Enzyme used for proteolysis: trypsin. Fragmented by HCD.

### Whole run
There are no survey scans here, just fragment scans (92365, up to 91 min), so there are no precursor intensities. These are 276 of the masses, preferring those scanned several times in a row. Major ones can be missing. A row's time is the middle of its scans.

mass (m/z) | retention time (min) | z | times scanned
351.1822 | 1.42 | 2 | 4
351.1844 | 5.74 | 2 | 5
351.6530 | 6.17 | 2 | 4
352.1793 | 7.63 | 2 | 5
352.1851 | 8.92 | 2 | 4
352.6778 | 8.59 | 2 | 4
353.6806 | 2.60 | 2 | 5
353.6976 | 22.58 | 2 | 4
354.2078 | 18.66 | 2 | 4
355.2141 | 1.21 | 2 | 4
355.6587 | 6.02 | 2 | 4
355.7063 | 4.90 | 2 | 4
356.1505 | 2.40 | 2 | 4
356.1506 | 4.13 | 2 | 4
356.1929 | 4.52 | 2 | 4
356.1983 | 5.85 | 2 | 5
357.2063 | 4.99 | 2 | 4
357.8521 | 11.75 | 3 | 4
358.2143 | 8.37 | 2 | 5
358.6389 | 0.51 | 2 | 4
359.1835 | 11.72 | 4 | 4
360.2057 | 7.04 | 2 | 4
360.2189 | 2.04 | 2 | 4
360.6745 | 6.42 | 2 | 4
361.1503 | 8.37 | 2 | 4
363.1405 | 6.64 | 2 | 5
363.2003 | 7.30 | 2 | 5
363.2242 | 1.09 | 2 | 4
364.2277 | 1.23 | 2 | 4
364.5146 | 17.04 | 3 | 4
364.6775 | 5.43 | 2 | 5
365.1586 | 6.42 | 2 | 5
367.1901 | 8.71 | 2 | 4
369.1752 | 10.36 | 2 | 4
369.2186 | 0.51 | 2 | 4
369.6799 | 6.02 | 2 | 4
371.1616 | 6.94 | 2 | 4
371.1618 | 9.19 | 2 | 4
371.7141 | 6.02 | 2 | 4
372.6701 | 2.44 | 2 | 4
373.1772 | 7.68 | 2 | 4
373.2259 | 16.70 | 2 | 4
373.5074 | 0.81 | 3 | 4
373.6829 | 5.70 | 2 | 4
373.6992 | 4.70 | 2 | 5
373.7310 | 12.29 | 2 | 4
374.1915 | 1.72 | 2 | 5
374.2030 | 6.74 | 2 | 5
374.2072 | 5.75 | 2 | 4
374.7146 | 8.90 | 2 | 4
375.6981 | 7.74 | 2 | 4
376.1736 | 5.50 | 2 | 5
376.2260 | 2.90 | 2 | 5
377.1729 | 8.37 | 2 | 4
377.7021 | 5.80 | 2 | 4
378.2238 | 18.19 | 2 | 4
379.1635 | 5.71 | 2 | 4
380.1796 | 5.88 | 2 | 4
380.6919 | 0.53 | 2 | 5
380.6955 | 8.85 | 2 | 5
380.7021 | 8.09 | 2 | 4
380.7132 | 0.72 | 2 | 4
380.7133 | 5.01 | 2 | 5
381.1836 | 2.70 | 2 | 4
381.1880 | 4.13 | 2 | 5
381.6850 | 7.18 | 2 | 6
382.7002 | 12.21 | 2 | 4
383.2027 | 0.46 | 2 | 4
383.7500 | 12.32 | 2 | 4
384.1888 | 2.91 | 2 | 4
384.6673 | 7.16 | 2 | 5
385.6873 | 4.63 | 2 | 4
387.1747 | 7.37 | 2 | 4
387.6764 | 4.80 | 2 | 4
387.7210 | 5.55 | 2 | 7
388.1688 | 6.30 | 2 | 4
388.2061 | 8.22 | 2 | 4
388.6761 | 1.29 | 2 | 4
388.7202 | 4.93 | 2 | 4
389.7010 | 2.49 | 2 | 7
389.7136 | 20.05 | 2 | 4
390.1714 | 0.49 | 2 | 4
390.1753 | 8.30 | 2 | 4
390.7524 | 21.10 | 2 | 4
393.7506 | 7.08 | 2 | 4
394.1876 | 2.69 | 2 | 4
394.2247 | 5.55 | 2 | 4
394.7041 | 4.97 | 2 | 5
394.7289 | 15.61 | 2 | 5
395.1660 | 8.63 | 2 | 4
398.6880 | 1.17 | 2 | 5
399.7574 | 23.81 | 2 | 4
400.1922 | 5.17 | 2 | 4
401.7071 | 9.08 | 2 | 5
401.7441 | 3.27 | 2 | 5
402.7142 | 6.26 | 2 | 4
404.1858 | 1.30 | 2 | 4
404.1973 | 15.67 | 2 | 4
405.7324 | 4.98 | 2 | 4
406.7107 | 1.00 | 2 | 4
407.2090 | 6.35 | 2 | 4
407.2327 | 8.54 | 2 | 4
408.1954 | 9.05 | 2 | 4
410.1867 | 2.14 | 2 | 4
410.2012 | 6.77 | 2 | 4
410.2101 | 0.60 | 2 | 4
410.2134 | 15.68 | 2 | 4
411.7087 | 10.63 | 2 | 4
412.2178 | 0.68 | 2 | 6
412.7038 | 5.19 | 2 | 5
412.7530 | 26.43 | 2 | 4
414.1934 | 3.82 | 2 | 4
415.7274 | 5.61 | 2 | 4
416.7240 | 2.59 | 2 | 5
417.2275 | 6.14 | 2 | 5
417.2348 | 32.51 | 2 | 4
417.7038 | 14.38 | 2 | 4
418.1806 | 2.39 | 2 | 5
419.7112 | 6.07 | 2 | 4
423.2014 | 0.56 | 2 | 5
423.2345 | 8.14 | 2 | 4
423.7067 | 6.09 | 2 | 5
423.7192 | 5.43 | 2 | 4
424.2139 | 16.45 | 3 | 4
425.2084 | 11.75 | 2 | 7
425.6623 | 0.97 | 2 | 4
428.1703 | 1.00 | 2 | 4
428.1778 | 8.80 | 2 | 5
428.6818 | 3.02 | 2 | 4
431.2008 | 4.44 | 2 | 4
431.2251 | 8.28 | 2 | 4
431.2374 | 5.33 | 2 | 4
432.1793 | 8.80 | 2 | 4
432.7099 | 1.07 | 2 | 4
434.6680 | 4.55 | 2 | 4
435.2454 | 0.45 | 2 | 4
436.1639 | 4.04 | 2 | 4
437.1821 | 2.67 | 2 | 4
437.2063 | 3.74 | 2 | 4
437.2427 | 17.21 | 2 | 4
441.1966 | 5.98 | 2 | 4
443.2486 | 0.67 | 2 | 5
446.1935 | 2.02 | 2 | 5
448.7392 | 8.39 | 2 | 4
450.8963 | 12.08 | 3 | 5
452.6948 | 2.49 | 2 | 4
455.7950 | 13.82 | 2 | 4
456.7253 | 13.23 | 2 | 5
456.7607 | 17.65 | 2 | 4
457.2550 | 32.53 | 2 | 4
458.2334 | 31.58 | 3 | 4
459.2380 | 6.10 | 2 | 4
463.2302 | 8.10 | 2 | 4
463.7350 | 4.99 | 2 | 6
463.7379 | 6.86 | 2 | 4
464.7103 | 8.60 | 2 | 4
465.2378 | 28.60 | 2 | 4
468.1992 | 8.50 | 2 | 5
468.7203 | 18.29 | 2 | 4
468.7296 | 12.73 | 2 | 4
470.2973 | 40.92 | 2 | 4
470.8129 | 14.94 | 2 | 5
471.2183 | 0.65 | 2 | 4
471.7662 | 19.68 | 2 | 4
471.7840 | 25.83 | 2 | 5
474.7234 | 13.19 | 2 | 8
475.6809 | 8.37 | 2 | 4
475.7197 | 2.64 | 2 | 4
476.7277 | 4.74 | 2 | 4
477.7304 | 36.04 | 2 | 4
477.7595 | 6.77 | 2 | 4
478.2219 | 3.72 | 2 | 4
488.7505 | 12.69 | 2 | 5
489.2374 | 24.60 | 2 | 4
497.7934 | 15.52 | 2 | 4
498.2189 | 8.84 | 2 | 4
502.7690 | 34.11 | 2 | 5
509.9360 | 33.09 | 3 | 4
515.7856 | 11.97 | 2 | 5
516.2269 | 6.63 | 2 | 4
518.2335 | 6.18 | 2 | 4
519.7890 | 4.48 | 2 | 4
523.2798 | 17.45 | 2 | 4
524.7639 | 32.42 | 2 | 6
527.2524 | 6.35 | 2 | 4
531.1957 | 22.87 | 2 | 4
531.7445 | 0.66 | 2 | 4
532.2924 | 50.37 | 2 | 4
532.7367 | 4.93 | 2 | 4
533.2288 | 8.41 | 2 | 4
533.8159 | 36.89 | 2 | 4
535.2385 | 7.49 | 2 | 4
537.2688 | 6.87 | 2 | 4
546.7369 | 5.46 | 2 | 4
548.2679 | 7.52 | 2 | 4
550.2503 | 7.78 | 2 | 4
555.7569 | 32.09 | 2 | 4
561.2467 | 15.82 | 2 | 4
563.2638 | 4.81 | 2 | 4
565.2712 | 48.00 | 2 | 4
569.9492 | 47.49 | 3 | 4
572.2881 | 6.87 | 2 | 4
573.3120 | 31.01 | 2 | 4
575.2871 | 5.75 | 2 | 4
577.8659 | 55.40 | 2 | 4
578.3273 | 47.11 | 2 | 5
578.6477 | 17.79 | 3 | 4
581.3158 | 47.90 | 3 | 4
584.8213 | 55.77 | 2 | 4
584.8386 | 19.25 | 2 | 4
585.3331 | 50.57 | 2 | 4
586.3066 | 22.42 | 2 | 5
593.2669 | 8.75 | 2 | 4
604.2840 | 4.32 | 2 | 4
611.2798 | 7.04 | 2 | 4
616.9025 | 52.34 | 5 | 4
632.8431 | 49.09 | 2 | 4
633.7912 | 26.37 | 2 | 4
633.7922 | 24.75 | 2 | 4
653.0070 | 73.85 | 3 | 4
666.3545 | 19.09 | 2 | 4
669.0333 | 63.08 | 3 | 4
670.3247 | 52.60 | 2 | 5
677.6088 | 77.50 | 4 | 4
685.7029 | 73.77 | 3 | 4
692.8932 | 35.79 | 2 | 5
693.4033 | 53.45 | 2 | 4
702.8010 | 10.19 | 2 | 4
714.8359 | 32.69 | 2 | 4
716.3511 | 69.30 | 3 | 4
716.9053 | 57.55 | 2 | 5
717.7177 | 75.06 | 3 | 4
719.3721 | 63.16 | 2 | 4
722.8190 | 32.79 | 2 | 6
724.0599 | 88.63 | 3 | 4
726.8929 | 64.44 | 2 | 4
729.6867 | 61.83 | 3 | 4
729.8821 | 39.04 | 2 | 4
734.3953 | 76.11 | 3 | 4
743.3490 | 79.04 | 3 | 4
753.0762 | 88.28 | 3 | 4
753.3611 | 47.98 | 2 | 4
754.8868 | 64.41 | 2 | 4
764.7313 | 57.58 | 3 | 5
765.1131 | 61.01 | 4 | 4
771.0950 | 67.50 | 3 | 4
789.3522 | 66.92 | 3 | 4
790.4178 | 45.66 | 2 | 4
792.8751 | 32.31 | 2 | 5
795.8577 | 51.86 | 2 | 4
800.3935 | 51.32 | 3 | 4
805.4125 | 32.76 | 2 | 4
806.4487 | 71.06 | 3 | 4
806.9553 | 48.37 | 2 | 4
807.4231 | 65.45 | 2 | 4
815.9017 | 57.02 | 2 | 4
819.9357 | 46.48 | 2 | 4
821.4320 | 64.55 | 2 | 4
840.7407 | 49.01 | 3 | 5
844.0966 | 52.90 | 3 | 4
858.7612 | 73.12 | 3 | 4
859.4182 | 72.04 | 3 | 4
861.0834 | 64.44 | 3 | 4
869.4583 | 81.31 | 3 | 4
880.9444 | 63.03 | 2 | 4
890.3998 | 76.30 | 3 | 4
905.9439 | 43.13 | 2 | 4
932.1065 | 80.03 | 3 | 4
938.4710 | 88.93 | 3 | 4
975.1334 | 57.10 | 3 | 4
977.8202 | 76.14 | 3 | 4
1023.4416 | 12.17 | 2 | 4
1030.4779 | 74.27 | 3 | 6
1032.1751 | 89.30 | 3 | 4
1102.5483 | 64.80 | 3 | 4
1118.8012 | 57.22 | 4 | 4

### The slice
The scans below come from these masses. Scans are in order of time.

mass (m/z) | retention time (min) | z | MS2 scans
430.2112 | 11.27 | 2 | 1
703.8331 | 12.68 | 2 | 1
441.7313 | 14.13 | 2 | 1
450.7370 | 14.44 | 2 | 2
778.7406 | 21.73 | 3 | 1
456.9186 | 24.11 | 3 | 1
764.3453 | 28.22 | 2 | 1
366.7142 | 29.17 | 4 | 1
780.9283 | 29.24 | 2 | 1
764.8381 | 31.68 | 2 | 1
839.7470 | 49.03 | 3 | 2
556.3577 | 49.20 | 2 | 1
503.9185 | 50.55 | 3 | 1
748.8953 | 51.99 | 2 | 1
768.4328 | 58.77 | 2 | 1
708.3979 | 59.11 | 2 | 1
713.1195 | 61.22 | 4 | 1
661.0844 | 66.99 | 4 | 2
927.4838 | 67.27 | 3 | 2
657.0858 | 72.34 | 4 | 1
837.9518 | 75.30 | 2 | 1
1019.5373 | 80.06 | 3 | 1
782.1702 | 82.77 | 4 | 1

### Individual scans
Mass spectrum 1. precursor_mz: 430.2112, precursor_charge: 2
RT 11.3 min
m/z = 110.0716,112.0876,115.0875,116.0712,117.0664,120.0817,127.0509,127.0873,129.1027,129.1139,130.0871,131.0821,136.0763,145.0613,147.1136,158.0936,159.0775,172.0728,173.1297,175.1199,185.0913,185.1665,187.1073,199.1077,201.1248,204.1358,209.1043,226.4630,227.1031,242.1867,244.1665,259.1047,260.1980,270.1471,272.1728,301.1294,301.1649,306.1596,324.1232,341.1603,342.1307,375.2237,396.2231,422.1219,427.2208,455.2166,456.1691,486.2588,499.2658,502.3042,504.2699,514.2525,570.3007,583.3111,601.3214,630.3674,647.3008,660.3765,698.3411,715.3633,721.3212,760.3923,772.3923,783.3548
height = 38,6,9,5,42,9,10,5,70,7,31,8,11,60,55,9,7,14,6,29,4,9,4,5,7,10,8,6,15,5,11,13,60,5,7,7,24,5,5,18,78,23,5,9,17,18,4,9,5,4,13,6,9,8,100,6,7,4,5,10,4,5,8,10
Call: SGNPEDLK
Probability correct: 99%
Peak identities: y(5) 601.3214; int. PED 342.1307; y(1)-H2O 129.1027; b(2) 145.0613; y(2) 260.1980; y(1) 147.1136; a(2) 117.0664; y(1)-NH3 130.0871; y(5)²⁺ 301.1649; y(3) 375.2237; int. PEDL 455.2166; int. PE 227.1031; int. GN 172.0728; y(4) 504.2699; b(3) 259.1047; y(6) 715.3633; b(2)-H2O 127.0509; y(4)-H2O 486.2588; y(7) 772.3923; y(5)-H2O 583.3111; int. PE-CO 199.1077; y(2)-H2O 242.1867; int. PED-H2O 324.1232; y(6)-NH3 698.3411

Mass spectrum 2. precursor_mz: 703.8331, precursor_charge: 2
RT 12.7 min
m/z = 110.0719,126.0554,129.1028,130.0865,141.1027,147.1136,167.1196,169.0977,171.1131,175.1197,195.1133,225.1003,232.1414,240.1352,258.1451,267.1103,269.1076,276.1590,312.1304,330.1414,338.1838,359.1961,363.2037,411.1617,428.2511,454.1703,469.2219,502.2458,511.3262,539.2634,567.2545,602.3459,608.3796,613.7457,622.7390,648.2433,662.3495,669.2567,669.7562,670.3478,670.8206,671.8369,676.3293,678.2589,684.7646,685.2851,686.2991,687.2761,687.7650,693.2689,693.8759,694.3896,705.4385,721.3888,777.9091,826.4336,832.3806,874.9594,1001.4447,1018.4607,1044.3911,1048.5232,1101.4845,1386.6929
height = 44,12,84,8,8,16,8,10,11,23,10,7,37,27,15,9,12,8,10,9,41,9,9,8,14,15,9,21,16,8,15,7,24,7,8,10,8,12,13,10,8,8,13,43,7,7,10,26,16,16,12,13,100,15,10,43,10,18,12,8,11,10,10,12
Call: KLM[+15.9949]ADGEENEVR
Probability correct: 90%
Peak identities: y(1) 175.1197; y(7) 832.3806; y(10)-CH4SO 1101.4845; parent-CH4SO²⁺ 671.8369; y(9) 1018.4607

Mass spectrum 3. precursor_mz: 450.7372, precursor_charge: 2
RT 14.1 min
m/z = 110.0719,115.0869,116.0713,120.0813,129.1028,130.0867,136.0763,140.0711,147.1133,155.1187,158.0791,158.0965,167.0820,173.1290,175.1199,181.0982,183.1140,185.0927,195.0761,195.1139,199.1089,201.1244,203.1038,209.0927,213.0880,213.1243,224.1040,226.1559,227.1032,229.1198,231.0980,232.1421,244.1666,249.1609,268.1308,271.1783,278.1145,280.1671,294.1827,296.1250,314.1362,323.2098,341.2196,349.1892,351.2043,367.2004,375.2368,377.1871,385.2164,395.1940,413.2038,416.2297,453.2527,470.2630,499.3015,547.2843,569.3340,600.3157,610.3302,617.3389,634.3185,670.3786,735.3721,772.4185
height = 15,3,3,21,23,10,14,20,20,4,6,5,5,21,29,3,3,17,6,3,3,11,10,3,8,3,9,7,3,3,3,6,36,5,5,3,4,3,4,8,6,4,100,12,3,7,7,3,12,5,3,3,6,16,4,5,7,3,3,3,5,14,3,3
Call: ETTVEPPK
Probability correct: 99%
Peak identities: y(3) 341.2196; y(2) 244.1666; y(1)-H2O 129.1028; y(1) 147.1133; y(4) 470.2630; y(6) 670.3786; a(2) 203.1038; y(1)-NH3 130.0867; b(2)-H2O 213.0880; y(5) 569.3340; y(2)-H2O 226.1559; b(3)-H2O 314.1362; y(3)-H2O 323.2098; b(2) 231.0980; b(4)-H2O 413.2038

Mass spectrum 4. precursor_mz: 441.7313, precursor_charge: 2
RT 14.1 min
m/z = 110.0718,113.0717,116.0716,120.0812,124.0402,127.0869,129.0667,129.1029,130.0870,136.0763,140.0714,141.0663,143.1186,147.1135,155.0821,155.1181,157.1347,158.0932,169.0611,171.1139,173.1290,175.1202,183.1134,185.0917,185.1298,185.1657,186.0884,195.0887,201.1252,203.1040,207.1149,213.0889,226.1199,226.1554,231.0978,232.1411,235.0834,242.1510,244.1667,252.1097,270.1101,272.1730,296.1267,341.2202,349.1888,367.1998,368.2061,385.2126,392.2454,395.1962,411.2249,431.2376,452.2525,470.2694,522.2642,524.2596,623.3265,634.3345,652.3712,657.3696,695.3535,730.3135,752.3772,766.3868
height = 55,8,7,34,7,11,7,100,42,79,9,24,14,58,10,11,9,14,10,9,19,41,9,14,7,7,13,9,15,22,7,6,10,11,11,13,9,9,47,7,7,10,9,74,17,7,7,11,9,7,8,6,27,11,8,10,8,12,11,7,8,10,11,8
Against scan 3, this peptide measures about 18.01 Da lighter. Recurring here: scan 3's b(2), y(1), y(2) and y(3). Shifted by that mass: that scan's y(6) to 652.3712.
Call: ETT[-18.0106]VEPPK
Probability correct: 85%
Peak identities: y(1)-H2O 129.1029; y(3) 341.2202; y(1) 147.1135; y(2) 244.1667; y(1)-NH3 130.0870; y(4)-H2O 452.2525; a(2) 203.1040; b(2) 231.0978; y(2)-H2O 226.1554; y(6) 652.3712; b(3)-H2O 296.1267; y(7)-H2O²⁺ 368.2061; b(4)-H2O 395.1962; b(2)-H2O 213.0889

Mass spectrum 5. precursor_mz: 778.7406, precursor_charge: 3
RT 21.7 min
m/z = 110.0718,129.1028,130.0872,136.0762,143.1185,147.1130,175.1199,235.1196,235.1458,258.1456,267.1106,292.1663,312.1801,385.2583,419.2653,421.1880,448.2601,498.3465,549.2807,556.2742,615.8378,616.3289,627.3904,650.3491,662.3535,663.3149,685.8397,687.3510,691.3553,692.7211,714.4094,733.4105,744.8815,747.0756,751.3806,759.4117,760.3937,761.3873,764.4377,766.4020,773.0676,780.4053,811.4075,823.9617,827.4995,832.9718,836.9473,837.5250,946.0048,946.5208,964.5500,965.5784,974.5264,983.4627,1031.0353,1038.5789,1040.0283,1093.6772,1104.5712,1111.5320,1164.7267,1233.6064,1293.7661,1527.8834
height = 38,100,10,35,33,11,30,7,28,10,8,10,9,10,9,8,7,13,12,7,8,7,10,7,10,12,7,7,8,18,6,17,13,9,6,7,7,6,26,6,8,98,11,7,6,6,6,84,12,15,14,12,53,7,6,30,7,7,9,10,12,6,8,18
Call: LK[+14.0157]SLEELHHESGNALTTANQK
Probability correct: 40%
Could also be: LKSLEE[+14.0157]LHHESGNALTTANQK (25%); LKSLE[+14.0157]ELHHESGNALTTANQK (25%)
These differ only in where the modification sits.
Peak identities (first sequence): y(1)-H2O 129.1028; b(14)²⁺ 780.4053; immonium H 110.0718; b(8)-H2O 946.5208; b(8) 964.5500; b(13)²⁺ 744.8815; y(1) 147.1130; y(2)-NH3 258.1456; y(6) 662.3535; y(1)-NH3 130.0872; y(11) 1104.5712; parent-NH3³⁺ 773.0676; b(10)²⁺ 615.8378; y(19)²⁺ 1040.0283; b(11)-H2O²⁺ 650.3491; y(13)²⁺ 685.8397; b(15)²⁺ 836.9473; y(12) 1233.6064; b(7) 827.4995; b(6) 714.4094

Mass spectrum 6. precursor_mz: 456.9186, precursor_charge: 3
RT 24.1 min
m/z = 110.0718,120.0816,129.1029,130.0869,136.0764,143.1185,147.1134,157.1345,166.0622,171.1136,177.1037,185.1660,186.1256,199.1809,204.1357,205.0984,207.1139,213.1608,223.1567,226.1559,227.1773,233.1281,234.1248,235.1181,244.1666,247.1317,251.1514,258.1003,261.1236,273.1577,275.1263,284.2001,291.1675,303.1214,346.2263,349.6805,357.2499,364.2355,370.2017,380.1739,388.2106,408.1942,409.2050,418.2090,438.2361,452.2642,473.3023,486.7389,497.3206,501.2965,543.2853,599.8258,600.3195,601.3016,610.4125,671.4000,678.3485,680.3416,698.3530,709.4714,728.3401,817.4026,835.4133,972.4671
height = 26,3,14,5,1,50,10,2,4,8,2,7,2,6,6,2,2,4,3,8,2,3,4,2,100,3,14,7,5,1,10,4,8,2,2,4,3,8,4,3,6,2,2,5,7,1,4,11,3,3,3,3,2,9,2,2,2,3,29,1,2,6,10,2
Call: GLILHHPYFSGK
Probability correct: 99%
Peak identities: a(2) 143.1185; y(6) 698.3530; immonium H 110.0718; y(1)-H2O 129.1029; int. LH 251.1514; y(8)²⁺ 486.7389; int. HH 275.1263; y(7) 835.4133; y(1) 147.1134; y(5) 601.3016; y(3) 291.1675; b(2) 171.1136; int. ILH 364.2355; y(4) 438.2361; y(7)-H2O 817.4026; int. LHH 388.2106; int. LI-CO 199.1809; y(2) 204.1357; y(1)-NH3 130.0869; y(7)²⁺ 418.2090; int. PY 261.1236; y(6)²⁺ 349.6805; b(3) 284.2001; int. PY-CO 233.1281; y(9)²⁺ 543.2853; int. ILHH 501.2965; int. LH-CO 223.1567; int. HH-CO 247.1317; immonium F 120.0816; y(6)-H2O 680.3416; y(10)²⁺ 599.8258; y(8) 972.4671; y(2)-H2O 186.1256; y(7)-H2O²⁺ 409.2050; b(6) 671.4000; int. HP 235.1181; int. PYF 408.1942; int. LI 227.1773; y(3)-H2O 273.1577; immonium Y 136.0764

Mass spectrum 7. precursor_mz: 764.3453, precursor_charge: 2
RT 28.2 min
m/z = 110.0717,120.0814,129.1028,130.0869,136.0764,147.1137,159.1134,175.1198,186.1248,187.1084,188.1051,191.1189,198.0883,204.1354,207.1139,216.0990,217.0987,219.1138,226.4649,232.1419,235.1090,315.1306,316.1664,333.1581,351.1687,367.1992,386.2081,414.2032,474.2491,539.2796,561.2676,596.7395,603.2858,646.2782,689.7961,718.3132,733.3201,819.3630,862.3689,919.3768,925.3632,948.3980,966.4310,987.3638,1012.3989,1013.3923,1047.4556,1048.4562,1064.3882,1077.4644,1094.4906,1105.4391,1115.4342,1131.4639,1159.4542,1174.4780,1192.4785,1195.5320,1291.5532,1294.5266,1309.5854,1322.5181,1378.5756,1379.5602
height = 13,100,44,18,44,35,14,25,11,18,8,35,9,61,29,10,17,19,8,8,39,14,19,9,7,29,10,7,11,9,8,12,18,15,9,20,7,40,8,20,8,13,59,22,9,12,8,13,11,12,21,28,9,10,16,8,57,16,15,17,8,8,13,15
Call: AFNTQFTDENGQR
Probability correct: 99%
Peak identities: immonium F 120.0814; y(8) 966.4310; y(7) 819.3630; a(2) 191.1189; y(1) 175.1198; y(9) 1094.4906; y(6) 718.3132; b(2) 219.1138; y(5) 603.2858; y(10) 1195.5320; y(9)-NH3 1077.4644; y(4) 474.2491; b(3) 333.1581; y(11) 1309.5854

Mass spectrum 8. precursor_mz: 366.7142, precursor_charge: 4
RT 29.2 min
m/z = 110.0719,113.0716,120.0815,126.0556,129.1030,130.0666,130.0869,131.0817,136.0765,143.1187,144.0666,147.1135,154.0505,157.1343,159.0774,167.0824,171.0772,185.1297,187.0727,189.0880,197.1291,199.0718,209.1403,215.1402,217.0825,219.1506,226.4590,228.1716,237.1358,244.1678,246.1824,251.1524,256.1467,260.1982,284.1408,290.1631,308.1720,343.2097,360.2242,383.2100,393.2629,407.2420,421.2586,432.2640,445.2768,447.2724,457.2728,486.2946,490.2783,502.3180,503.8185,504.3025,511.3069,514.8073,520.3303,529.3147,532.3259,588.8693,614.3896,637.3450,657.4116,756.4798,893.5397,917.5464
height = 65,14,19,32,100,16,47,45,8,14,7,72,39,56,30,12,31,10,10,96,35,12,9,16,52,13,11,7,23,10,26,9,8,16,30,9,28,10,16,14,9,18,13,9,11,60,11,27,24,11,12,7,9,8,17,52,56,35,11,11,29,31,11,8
Call: ASELGLHVKPWVK
Probability correct: 99%
Peak identities: y(1)-H2O 129.1030; y(1) 147.1135; immonium H 110.0719; y(7)²⁺ 447.2724; y(9)²⁺ 532.3259; y(4) 529.3147; y(1)-NH3 130.0869; a(2) 131.0817; y(10)²⁺ 588.8693; y(6) 756.4798; b(2) 159.0774; y(5) 657.4116; int. GLH 308.1720; y(2) 246.1824; int. GLHV 407.2420; int. PWV 383.2100; int. LGLH 421.2586; y(8)²⁺ 503.8185; y(7) 893.5397; y(4)-H2O 511.3069; y(3) 432.2640; y(2)-H2O 228.1716

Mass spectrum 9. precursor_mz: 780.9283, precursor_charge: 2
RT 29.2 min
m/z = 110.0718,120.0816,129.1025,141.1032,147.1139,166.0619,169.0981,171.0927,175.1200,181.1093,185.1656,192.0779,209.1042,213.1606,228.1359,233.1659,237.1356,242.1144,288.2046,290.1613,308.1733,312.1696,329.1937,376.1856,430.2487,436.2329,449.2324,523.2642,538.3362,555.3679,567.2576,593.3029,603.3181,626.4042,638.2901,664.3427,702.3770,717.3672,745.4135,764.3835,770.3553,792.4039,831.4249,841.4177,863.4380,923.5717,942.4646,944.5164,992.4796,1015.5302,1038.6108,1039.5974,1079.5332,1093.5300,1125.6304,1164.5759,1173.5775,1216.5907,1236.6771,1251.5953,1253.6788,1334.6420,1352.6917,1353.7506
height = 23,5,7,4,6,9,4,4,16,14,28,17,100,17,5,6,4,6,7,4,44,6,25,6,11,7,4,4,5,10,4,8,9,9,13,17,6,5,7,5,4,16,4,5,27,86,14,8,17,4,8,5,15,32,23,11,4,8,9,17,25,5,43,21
Call: AHVQSDPTVAPGILR
Probability correct: 75%
Peak identities: b(2) 209.1042; y(9) 923.5717; b(3) 308.1733; y(11) 1125.6304; immonium H 110.0718; y(1) 175.1200; a(2) 181.1093; b(6) 638.2901; y(5) 555.3679; y(6) 626.4042; b(4) 436.2329; y(14)²⁺ 745.4135; y(2) 288.2046; y(5)-NH3 538.3362; int. VQ 228.1359; b(5) 523.2642; int. AP-CO 141.1032; int. HV 237.1356; int. AP 169.0981; b(3)-H2O 290.1613

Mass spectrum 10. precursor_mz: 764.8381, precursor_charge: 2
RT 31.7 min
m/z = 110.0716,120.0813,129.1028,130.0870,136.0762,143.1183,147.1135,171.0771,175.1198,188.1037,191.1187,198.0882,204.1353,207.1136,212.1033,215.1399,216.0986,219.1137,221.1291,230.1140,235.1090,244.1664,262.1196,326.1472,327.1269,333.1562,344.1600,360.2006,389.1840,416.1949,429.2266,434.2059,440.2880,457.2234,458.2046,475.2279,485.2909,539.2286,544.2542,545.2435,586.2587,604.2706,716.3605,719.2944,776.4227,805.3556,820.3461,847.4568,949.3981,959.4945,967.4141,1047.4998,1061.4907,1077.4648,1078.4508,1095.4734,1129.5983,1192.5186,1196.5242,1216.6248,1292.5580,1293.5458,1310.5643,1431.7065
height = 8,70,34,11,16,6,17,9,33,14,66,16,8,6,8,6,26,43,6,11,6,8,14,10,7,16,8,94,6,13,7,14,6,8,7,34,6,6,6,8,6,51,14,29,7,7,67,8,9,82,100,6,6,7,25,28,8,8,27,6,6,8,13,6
Relative to scan 7, this peptide measures about 0.99 Da heavier. Shared peaks include that scan's b(2), b(3) and y(1). Shifted by that mass: that scan's y(4) to 475.2279, y(5) to 604.2706, y(6) to 719.2944, y(7) to 820.3461, y(8) to 967.4141.
Call: AFNTQFTDEN[+0.9840]GQR
Probability correct: 99%
Peak identities: y(8) 967.4141; y(3) 360.2006; immonium F 120.0813; y(7) 820.3461; a(2) 191.1187; y(5) 604.2706; b(2) 219.1137; y(4) 475.2279; y(1) 175.1198; y(6) 719.2944; y(9) 1095.4734; y(10) 1196.5242; int. NT 216.0986; y(9)-NH3 1078.4508; int. NT-H2O 198.0882; b(3) 333.1562; b(4) 434.2059; int. FN 262.1196; int. NT-CO 188.1037; y(11) 1310.5643; b(4)-H2O 416.1949; int. TQ 230.1140; int. NTQ-H2O 326.1472; y(8)-H2O 949.3981; y(11)-NH3 1293.5458; int. NTQ 344.1600; int. TQ-H2O 212.1033; y(9)-H2O 1077.4648; y(4)-NH3 458.2046; y(5)-H2O 586.2587; b(5)-H2O 544.2542; y(11)-H2O 1292.5580

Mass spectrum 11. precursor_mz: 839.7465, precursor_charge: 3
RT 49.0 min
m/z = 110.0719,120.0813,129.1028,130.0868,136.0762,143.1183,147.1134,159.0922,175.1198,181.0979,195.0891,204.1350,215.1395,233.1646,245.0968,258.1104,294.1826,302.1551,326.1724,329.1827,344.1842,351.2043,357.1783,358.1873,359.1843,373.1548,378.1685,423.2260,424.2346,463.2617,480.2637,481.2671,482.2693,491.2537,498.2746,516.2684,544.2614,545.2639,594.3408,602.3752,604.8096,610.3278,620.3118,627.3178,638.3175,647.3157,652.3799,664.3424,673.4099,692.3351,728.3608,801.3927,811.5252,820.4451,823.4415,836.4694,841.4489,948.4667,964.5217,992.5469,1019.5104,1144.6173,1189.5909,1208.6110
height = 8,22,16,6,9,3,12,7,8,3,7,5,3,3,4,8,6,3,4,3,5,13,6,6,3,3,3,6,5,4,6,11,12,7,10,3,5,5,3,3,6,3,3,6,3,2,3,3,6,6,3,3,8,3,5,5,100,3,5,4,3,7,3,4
Call: QAHSYLTFATSTPM[+15.9949]QYAAATALR via the M+1 peak
Probability correct: 85%
Peak identities: immonium F 120.0813; immonium Y 136.0762; y(1) 175.1198; immonium H 110.0719; y(11)-CH4SO 1144.6173; y(11)²⁺ 604.8096; y(7) 673.4099; y(9) 964.5217; y(8) 836.4694; y(11) 1208.6110; b(9) 1019.5104; b(7) 801.3927; b(8) 948.4667

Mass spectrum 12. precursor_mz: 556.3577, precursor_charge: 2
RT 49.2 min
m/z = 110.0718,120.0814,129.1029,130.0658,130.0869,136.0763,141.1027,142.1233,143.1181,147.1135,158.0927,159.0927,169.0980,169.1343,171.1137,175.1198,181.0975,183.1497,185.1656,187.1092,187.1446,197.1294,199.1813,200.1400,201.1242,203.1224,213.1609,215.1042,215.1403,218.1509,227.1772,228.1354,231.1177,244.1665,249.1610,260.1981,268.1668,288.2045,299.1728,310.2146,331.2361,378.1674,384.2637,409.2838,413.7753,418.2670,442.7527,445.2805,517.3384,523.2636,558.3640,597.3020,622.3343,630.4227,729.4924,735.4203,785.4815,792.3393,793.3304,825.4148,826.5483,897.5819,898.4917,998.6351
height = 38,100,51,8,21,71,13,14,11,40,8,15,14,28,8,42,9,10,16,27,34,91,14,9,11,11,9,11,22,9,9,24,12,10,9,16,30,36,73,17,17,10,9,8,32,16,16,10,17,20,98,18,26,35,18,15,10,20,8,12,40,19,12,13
Call: ITAPVIVSLAK
Probability correct: 99%
Peak identities: b(2)-H2O 197.1294; y(1)-H2O 129.1029; y(1) 147.1135; y(8) 826.5483; y(6) 630.4227; a(2) 187.1446; y(8)²⁺ 413.7753; b(3)-H2O 268.1668; b(2) 215.1403; y(1)-NH3 130.0869; y(9) 897.5819; y(7) 729.4924; y(3) 331.2361; int. PVI 310.2146; y(5) 517.3384; y(4) 418.2670; y(10) 998.6351; y(2)-NH3 201.1242; y(2) 218.1509; y(2)-H2O 200.1400; int. PVIV 409.2838

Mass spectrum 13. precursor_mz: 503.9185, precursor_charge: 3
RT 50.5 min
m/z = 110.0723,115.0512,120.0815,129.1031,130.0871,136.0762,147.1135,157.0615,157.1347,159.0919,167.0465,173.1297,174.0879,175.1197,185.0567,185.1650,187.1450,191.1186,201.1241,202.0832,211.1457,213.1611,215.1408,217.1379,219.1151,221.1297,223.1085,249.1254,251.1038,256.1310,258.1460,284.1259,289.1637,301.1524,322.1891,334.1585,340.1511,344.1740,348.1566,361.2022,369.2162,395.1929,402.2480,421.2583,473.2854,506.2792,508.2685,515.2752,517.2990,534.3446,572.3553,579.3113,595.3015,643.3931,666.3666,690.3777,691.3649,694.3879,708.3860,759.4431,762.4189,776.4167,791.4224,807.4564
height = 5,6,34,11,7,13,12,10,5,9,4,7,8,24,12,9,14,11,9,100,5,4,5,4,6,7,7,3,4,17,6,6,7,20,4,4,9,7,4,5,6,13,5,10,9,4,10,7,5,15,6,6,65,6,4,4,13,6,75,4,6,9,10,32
Call: AFEATDLASSLEQK
Probability correct: 90%
Peak identities: immonium F 120.0815; y(6) 691.3649; y(1) 147.1135; a(2) 191.1186; y(1)-H2O 129.1031; y(1)-NH3 130.0871; b(2) 219.1151; y(2)-NH3 258.1460; y(4) 517.2990; b(3) 348.1566

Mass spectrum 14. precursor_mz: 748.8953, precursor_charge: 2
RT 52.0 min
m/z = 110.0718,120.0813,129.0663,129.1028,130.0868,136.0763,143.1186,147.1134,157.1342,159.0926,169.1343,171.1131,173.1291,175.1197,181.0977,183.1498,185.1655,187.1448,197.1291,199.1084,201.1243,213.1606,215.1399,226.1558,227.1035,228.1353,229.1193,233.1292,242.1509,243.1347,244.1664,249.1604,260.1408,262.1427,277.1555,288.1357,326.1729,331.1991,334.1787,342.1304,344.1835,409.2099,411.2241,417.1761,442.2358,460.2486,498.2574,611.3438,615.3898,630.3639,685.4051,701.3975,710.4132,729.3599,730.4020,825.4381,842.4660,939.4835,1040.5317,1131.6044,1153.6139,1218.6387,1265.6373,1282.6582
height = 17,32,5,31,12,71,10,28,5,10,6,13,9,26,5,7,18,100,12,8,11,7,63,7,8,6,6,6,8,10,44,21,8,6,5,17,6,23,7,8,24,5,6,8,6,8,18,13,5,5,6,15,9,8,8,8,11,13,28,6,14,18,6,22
Call: TLEITNDVLSTYK
Probability correct: 99%
Peak identities: a(2) 187.1448; immonium Y 136.0763; b(2) 215.1399; y(1)-H2O 129.1028; y(1) 147.1134; y(9) 1040.5317; b(3) 344.1835; y(11) 1282.6582; int. VL-CO 185.1655; y(4) 498.2574; y(10) 1153.6139; y(8) 939.4835; y(5) 611.3438; b(2)-H2O 197.1291; y(1)-NH3 130.0868; int. LS 201.1243; int. LE 243.1347; int. LS-CO 173.1291; y(6) 710.4132; y(7) 825.4381; int. VL 213.1606; y(3) 411.2241; b(3)-H2O 326.1729; y(11)-NH3 1265.6373

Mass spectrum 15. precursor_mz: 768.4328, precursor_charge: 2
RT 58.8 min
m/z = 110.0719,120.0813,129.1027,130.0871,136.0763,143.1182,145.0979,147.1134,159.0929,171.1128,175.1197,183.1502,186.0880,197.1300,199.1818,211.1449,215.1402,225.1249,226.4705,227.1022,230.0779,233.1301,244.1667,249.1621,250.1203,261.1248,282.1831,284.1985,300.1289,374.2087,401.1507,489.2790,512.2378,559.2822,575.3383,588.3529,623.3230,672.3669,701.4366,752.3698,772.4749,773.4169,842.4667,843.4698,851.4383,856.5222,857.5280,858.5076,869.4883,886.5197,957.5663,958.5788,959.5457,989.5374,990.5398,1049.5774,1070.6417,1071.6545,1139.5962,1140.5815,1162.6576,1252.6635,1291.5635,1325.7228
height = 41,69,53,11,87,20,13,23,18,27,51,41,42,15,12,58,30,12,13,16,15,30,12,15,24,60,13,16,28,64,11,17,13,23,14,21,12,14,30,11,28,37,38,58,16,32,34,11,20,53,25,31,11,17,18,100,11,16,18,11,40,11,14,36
Call: LPYIYNALVVQSR
Probability correct: 99%
Peak identities: y(9) 1049.5774; immonium Y 136.0763; b(3) 374.2087; b(2) 211.1449; y(8) 886.5197; y(1) 175.1197; a(2) 183.1502; y(10) 1162.6576; y(11) 1325.7228; y(6) 701.4366; y(7) 772.4749; y(5) 588.3529; y(8)-NH3 869.4883; y(4) 489.2790; int. ALV 284.1985
Probable second peptide in the scan: ANNYLTPALSVLEK [z=2] - y(1) 147.1134; b(2) 186.0880; b(3) 300.1289; y(5) 575.3383; y(8) 856.5222; y(9) 957.5663

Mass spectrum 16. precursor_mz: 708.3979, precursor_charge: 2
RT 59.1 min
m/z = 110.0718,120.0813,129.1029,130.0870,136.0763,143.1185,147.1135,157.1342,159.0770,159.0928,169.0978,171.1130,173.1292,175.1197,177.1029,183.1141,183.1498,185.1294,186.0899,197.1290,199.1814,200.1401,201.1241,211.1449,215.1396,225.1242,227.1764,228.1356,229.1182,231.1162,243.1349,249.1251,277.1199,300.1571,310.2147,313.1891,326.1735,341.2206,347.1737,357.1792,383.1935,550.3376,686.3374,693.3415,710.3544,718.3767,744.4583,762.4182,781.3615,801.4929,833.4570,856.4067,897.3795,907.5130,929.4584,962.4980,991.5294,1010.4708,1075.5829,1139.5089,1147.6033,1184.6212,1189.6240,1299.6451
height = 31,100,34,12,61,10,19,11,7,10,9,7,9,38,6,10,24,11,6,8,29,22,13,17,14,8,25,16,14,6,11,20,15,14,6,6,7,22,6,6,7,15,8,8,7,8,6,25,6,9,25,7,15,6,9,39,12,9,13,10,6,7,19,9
Call: ILNIEAPDLYVR
Probability correct: 99%
Peak identities: immonium Y 136.0763; y(8) 962.4980; y(1) 175.1197; a(2) 199.1814; y(7) 833.4570; b(2) 227.1764; y(6) 762.4182; b(3) 341.2206; y(10) 1189.6240; y(4) 550.3376; y(9) 1075.5829; int. PDL 326.1735; int. NIE 357.1792

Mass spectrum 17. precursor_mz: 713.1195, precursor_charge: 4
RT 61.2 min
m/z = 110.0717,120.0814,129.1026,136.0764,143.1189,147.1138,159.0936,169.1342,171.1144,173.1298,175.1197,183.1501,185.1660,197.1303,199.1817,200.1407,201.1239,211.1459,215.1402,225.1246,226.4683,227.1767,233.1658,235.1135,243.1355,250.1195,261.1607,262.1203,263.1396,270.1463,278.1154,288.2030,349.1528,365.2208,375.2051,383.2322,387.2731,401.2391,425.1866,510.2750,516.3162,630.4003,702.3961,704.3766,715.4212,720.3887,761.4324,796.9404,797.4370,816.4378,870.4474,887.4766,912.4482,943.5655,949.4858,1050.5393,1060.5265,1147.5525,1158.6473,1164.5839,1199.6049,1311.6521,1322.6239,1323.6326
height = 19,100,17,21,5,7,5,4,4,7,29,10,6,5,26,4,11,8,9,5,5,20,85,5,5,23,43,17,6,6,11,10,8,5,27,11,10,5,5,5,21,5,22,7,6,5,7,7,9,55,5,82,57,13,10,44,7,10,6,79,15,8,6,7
Call: FPHPLQFSSTDPSHLHFIMAASILR
Probability correct: 90%
Peak identities: immonium F 120.0814; y(1) 175.1197; immonium H 110.0717; y(2) 288.2030; y(14)²⁺ isotope 797.4370; y(14)²⁺ 796.9404; y(7) 761.4324; y(10) 1158.6473; b(6) 720.3887; y(6) 630.4003
Probable second peptide in the scan: LFNYANWEVLR [z=2] - b(2) 261.1607; b(3) 375.2051; y(3) 387.2731; y(4) 516.3162; y(5) 702.3961; y(6) 816.4378; y(7) 887.4766; y(8) 1050.5393; y(9) 1164.5839; y(10) 1311.6521

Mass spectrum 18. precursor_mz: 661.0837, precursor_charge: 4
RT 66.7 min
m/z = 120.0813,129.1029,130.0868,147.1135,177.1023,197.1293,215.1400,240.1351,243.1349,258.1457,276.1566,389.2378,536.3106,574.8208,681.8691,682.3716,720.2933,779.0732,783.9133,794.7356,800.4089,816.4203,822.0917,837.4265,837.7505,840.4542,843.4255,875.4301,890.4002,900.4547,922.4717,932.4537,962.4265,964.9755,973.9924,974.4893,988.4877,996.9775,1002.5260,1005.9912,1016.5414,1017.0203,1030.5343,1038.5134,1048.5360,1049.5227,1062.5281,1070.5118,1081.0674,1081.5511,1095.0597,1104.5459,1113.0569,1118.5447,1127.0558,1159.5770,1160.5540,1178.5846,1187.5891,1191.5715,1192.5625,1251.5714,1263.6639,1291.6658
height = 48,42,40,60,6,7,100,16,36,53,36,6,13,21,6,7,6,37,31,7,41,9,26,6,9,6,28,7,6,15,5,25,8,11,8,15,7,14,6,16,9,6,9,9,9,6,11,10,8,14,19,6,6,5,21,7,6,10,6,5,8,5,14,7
Call: LEGEREM[+15.9949]TLGFVDLLRDDFIEK
Probability correct: 99%
Peak identities: a(2) 215.1400; y(1) 147.1135; y(2)-H2O 258.1457; immonium F 120.0813; y(1)-H2O 129.1029; y(20)³⁺ 800.4089; y(1)-NH3 130.0868; b(2) 243.1349; y(2) 276.1566; y(13)²⁺ 783.9133; y(21)³⁺ 843.4255; b(19)²⁺ 1127.0558; y(9)²⁺ 574.8208; y(10) 1263.6639; y(4) 536.3106; b(8) 962.4265; y(11)²⁺ isotope 682.3716; y(14)²⁺ 840.4542; y(11)²⁺ 681.8691; y(3) 389.2378; b(19)-NH3²⁺ 1118.5447; y(7) 922.4717

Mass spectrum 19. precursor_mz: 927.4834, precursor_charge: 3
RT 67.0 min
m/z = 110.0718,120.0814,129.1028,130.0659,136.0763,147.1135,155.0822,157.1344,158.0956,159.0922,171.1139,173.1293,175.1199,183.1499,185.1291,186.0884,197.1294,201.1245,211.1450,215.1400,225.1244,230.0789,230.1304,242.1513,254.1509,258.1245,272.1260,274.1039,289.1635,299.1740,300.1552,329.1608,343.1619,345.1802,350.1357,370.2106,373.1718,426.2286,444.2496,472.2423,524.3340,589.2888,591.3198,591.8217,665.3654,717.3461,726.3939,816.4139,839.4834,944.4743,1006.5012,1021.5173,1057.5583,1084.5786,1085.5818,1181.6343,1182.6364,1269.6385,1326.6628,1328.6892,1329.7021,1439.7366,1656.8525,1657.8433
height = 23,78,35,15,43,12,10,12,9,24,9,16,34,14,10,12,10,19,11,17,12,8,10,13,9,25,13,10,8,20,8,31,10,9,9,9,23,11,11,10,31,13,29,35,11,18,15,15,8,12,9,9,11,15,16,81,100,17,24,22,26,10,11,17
Call: WAAINAIGQLSTDLGPDLQVQYHNR
Probability correct: 90%
Peak identities: immonium Y 136.0763; y(1) 175.1199; b(3) 329.1608; b(2) 258.1245; immonium W 159.0922; y(11) 1326.6628; immonium H 110.0718; int. AIN 299.1740; y(5) 717.3461; y(10) 1269.6385; y(6) 816.4139; y(4) 589.2888; int. AIG 242.1513; y(7) 944.4743; y(8) 1057.5583; a(2) 230.1304; y(12) 1439.7366; int. AAIN 370.2106; y(1)-NH3 158.0956; y(2) 289.1635

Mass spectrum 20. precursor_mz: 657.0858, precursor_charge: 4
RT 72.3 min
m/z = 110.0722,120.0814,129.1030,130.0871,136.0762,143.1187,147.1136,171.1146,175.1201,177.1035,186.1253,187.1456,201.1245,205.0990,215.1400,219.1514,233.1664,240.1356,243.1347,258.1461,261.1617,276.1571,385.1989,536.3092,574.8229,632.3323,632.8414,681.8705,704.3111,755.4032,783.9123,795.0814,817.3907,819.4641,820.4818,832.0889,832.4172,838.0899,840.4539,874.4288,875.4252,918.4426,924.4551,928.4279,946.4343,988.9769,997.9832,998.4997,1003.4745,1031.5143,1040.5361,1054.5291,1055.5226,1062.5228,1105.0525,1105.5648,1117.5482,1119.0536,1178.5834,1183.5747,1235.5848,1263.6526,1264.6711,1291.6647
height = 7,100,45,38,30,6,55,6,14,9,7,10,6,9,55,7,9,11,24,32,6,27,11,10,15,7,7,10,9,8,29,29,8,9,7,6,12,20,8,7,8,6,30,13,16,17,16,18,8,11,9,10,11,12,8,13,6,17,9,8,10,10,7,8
Relative to scan 18, the neutral mass is about 15.99 Da lighter. The peaks in common include scan 18's y(1), y(2), y(4), y(9)²⁺, y(10), y(11)²⁺, y(13)²⁺ and y(14)²⁺. Shifted by that mass, divided by the ion's charge: that scan's b(8) to 946.4343, b(19)²⁺ to 1119.0536, y(20)³⁺ to 795.0814, y(21)³⁺ to 838.0899.
Call: LEGEREMTLGFVDLLRDDFIEK
Probability correct: 99%
Peak identities: immonium F 120.0814; a(2) 215.1400; y(1) 147.1136; y(1)-H2O 129.1030; y(1)-NH3 130.0871; y(2)-H2O 258.1461; y(20)³⁺ 795.0814; y(13)²⁺ 783.9123; y(2) 276.1571; b(2) 243.1347; y(21)³⁺ 838.0899; b(19)²⁺ 1119.0536; b(8) 946.4343; y(9)²⁺ 574.8229; b(8)-H2O 928.4279; y(10) 1263.6526; y(4) 536.3092; y(11)²⁺ 681.8705; int. FI-CO 233.1664; int. GF-CO 177.1035; int. GF 205.0990; y(12)²⁺ 755.4032; y(14)²⁺ 840.4539; y(10)²⁺ 632.3323; a(8) 918.4426; int. FI 261.1617; int. LG 171.1146; int. LG-CO 143.1187

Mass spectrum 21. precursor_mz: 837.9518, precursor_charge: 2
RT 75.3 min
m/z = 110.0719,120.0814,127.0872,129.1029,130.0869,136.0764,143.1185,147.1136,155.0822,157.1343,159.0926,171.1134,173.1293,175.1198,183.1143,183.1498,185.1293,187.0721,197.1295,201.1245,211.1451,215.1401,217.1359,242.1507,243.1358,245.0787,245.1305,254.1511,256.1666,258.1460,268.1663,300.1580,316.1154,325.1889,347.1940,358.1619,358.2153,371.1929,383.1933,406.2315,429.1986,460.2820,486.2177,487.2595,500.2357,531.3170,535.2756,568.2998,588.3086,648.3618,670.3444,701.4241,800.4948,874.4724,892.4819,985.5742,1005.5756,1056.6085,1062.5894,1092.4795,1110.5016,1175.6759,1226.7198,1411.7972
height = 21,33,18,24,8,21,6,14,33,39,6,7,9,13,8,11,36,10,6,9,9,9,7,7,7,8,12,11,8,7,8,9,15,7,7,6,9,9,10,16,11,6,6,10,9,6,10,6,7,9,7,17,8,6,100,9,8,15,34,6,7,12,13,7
Call: ALADEIGIPFLETSAK
Probability correct: 50%
Could also be: ALADELGIPFLETSAK (50%)
Mass alone cannot separate the I and L versions.
Peak identities (first sequence): y(8) 892.4819; a(2) 157.1343; b(2) 185.1293; y(10) 1062.5894; immonium F 120.0814; y(1)-H2O 129.1029; y(4) 406.2315; int. ADE 316.1154; y(1) 147.1136; int. PF 245.1305; y(11) 1175.6759; int. LADE 429.1986; int. IP-CO 183.1498; int. PFLE 487.2595; y(5) 535.2756; int. AD 187.0721; y(2)-NH3 201.1245; int. IP 211.1451; int. LAD 300.1580; int. EI-CO 215.1401; y(6) 648.3618; int. IPF 358.2153; b(4) 371.1929; b(5) 500.2357; int. DE 245.0787; b(3) 256.1666; int. GIP 268.1663; y(1)-NH3 130.0869; y(9) 1005.5756; b(7) 670.3444; int. IG 171.1134; int. PFLET 588.3086; int. PF-CO 217.1359; int. EI 243.1358; int. DEI 358.1619; y(8)-H2O 874.4724; int. IG-CO 143.1185

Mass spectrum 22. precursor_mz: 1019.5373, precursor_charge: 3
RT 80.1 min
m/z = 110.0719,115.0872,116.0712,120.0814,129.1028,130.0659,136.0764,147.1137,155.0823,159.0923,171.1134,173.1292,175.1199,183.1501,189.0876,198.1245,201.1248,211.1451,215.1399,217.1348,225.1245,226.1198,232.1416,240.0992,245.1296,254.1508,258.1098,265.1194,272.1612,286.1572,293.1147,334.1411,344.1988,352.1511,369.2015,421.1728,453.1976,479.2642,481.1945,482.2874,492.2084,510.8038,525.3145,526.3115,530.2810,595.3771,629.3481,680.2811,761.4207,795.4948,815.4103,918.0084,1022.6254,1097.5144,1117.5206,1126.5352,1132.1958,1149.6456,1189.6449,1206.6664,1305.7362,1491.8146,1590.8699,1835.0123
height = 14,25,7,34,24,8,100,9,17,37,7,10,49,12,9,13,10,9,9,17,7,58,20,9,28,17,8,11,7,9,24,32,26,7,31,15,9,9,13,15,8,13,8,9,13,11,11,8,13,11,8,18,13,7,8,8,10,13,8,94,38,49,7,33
Call: STYEQATGLASLPFVWVGEPQSLLIHGR
Probability correct: 99%
Peak identities: immonium Y 136.0764; y(11) 1206.6664; int. PQ 226.1198; y(1) 175.1199; y(13) 1491.8146; y(12) 1305.7362; immonium W 159.0923; immonium F 120.0814; y(16) 1835.0123; b(3)-H2O 334.1411; y(3) 369.2015; int. PF 245.1296; int. PFV 344.1988; int. YE 293.1147; y(2) 232.1416; y(16)²⁺ 918.0084; int. TGL-H2O 254.1508; int. PF-CO 217.1348; int. YEQ 421.1728; y(4) 482.2874; immonium H 110.0719; int. PQ-CO 198.1245; int. PFVW 530.2810; b(4) 481.1945; y(9)²⁺ 510.8038; y(10) 1149.6456; int. LP-CO 183.1501; int. PFVWV 629.3481; y(7) 795.4948; int. TY 265.1194; y(5) 595.3771; int. SL 201.1248; int. SL-CO 173.1292; int. EQ-H2O 240.0992; a(4) 453.1976; int. VW 286.1572; b(2) 189.0876; int. LP 211.1451; y(11)-NH3 1189.6449; int. EQ 258.1098; int. YEQA 492.2084; int. TGL 272.1612; int. GL 171.1134; y(14) 1590.8699; b(3) 352.1511

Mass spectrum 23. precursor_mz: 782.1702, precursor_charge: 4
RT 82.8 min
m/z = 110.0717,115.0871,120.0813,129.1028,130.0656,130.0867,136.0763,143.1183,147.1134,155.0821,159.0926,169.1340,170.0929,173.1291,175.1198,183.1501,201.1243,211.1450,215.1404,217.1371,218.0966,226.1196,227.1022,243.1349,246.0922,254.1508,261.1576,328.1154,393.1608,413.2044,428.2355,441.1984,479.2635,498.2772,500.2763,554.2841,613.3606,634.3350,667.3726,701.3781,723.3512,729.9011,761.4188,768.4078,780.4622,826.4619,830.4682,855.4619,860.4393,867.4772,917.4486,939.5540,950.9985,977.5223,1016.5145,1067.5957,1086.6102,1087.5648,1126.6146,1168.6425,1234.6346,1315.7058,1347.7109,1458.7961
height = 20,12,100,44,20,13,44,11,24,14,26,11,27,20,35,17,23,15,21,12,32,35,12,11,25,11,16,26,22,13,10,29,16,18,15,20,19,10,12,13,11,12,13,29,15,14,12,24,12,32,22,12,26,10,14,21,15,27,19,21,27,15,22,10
Call: KEELLNQLSAVPDDLILFAVGHYAEVNK
Probability correct: 90%
Peak identities: immonium F 120.0813; y(1)-H2O 129.1028; immonium Y 136.0763; int. PDDL 441.1984; y(11) 1234.6346; y(10) 1087.5648; y(17)²⁺ 950.9985; int. PDD 328.1154; y(1) 147.1134; b(7) 855.4619; y(12) 1347.7109; y(8) 917.4486; int. PDDLI 554.2841; immonium H 110.0717; b(5) 613.3606; b(10) 1126.6146; y(2) 261.1576; b(4) 500.2763; y(9) 1016.5145; y(1)-NH3 130.0867; y(7) 860.4393; int. PDDLIL 667.3726; b(7)²⁺ 428.2355; y(17)³⁺ 634.3350

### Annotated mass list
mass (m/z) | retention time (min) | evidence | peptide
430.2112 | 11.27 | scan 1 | SGNPEDLK
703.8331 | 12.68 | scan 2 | KLM[+15.9949]ADGEENEVR
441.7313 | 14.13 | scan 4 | ETT[-18.0106]VEPPK
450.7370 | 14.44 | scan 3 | ETTVEPPK
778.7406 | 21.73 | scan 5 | LK[+14.0157]SLEELHHESGNALTTANQK (site uncertain)
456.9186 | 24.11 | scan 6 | GLILHHPYFSGK
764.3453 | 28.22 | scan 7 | AFNTQFTDENGQR
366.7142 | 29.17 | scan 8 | ASELGLHVKPWVK
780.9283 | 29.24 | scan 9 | AHVQSDPTVAPGILR (uncertain)
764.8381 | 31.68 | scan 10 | AFNTQFTDEN[+0.9840]GQR
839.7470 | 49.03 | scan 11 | QAHSYLTFATSTPM[+15.9949]QYAAATALR via the M+1 peak
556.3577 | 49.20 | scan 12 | ITAPVIVSLAK
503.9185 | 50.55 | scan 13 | AFEATDLASSLEQK
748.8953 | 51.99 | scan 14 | TLEITNDVLSTYK
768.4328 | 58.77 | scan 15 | LPYIYNALVVQSR
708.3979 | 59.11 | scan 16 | ILNIEAPDLYVR
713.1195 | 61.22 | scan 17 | FPHPLQFSSTDPSHLHFIMAASILR
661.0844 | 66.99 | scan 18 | LEGEREM[+15.9949]TLGFVDLLRDDFIEK
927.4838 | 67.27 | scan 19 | WAAINAIGQLSTDLGPDLQVQYHNR
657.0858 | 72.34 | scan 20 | LEGEREMTLGFVDLLRDDFIEK
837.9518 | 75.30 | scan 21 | ALADEIGIPFLETSAK (I or L uncertain)
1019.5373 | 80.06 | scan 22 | STYEQATGLASLPFVWVGEPQSLLIHGR
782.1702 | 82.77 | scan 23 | KEELLNQLSAVPDDLILFAVGHYAEVNK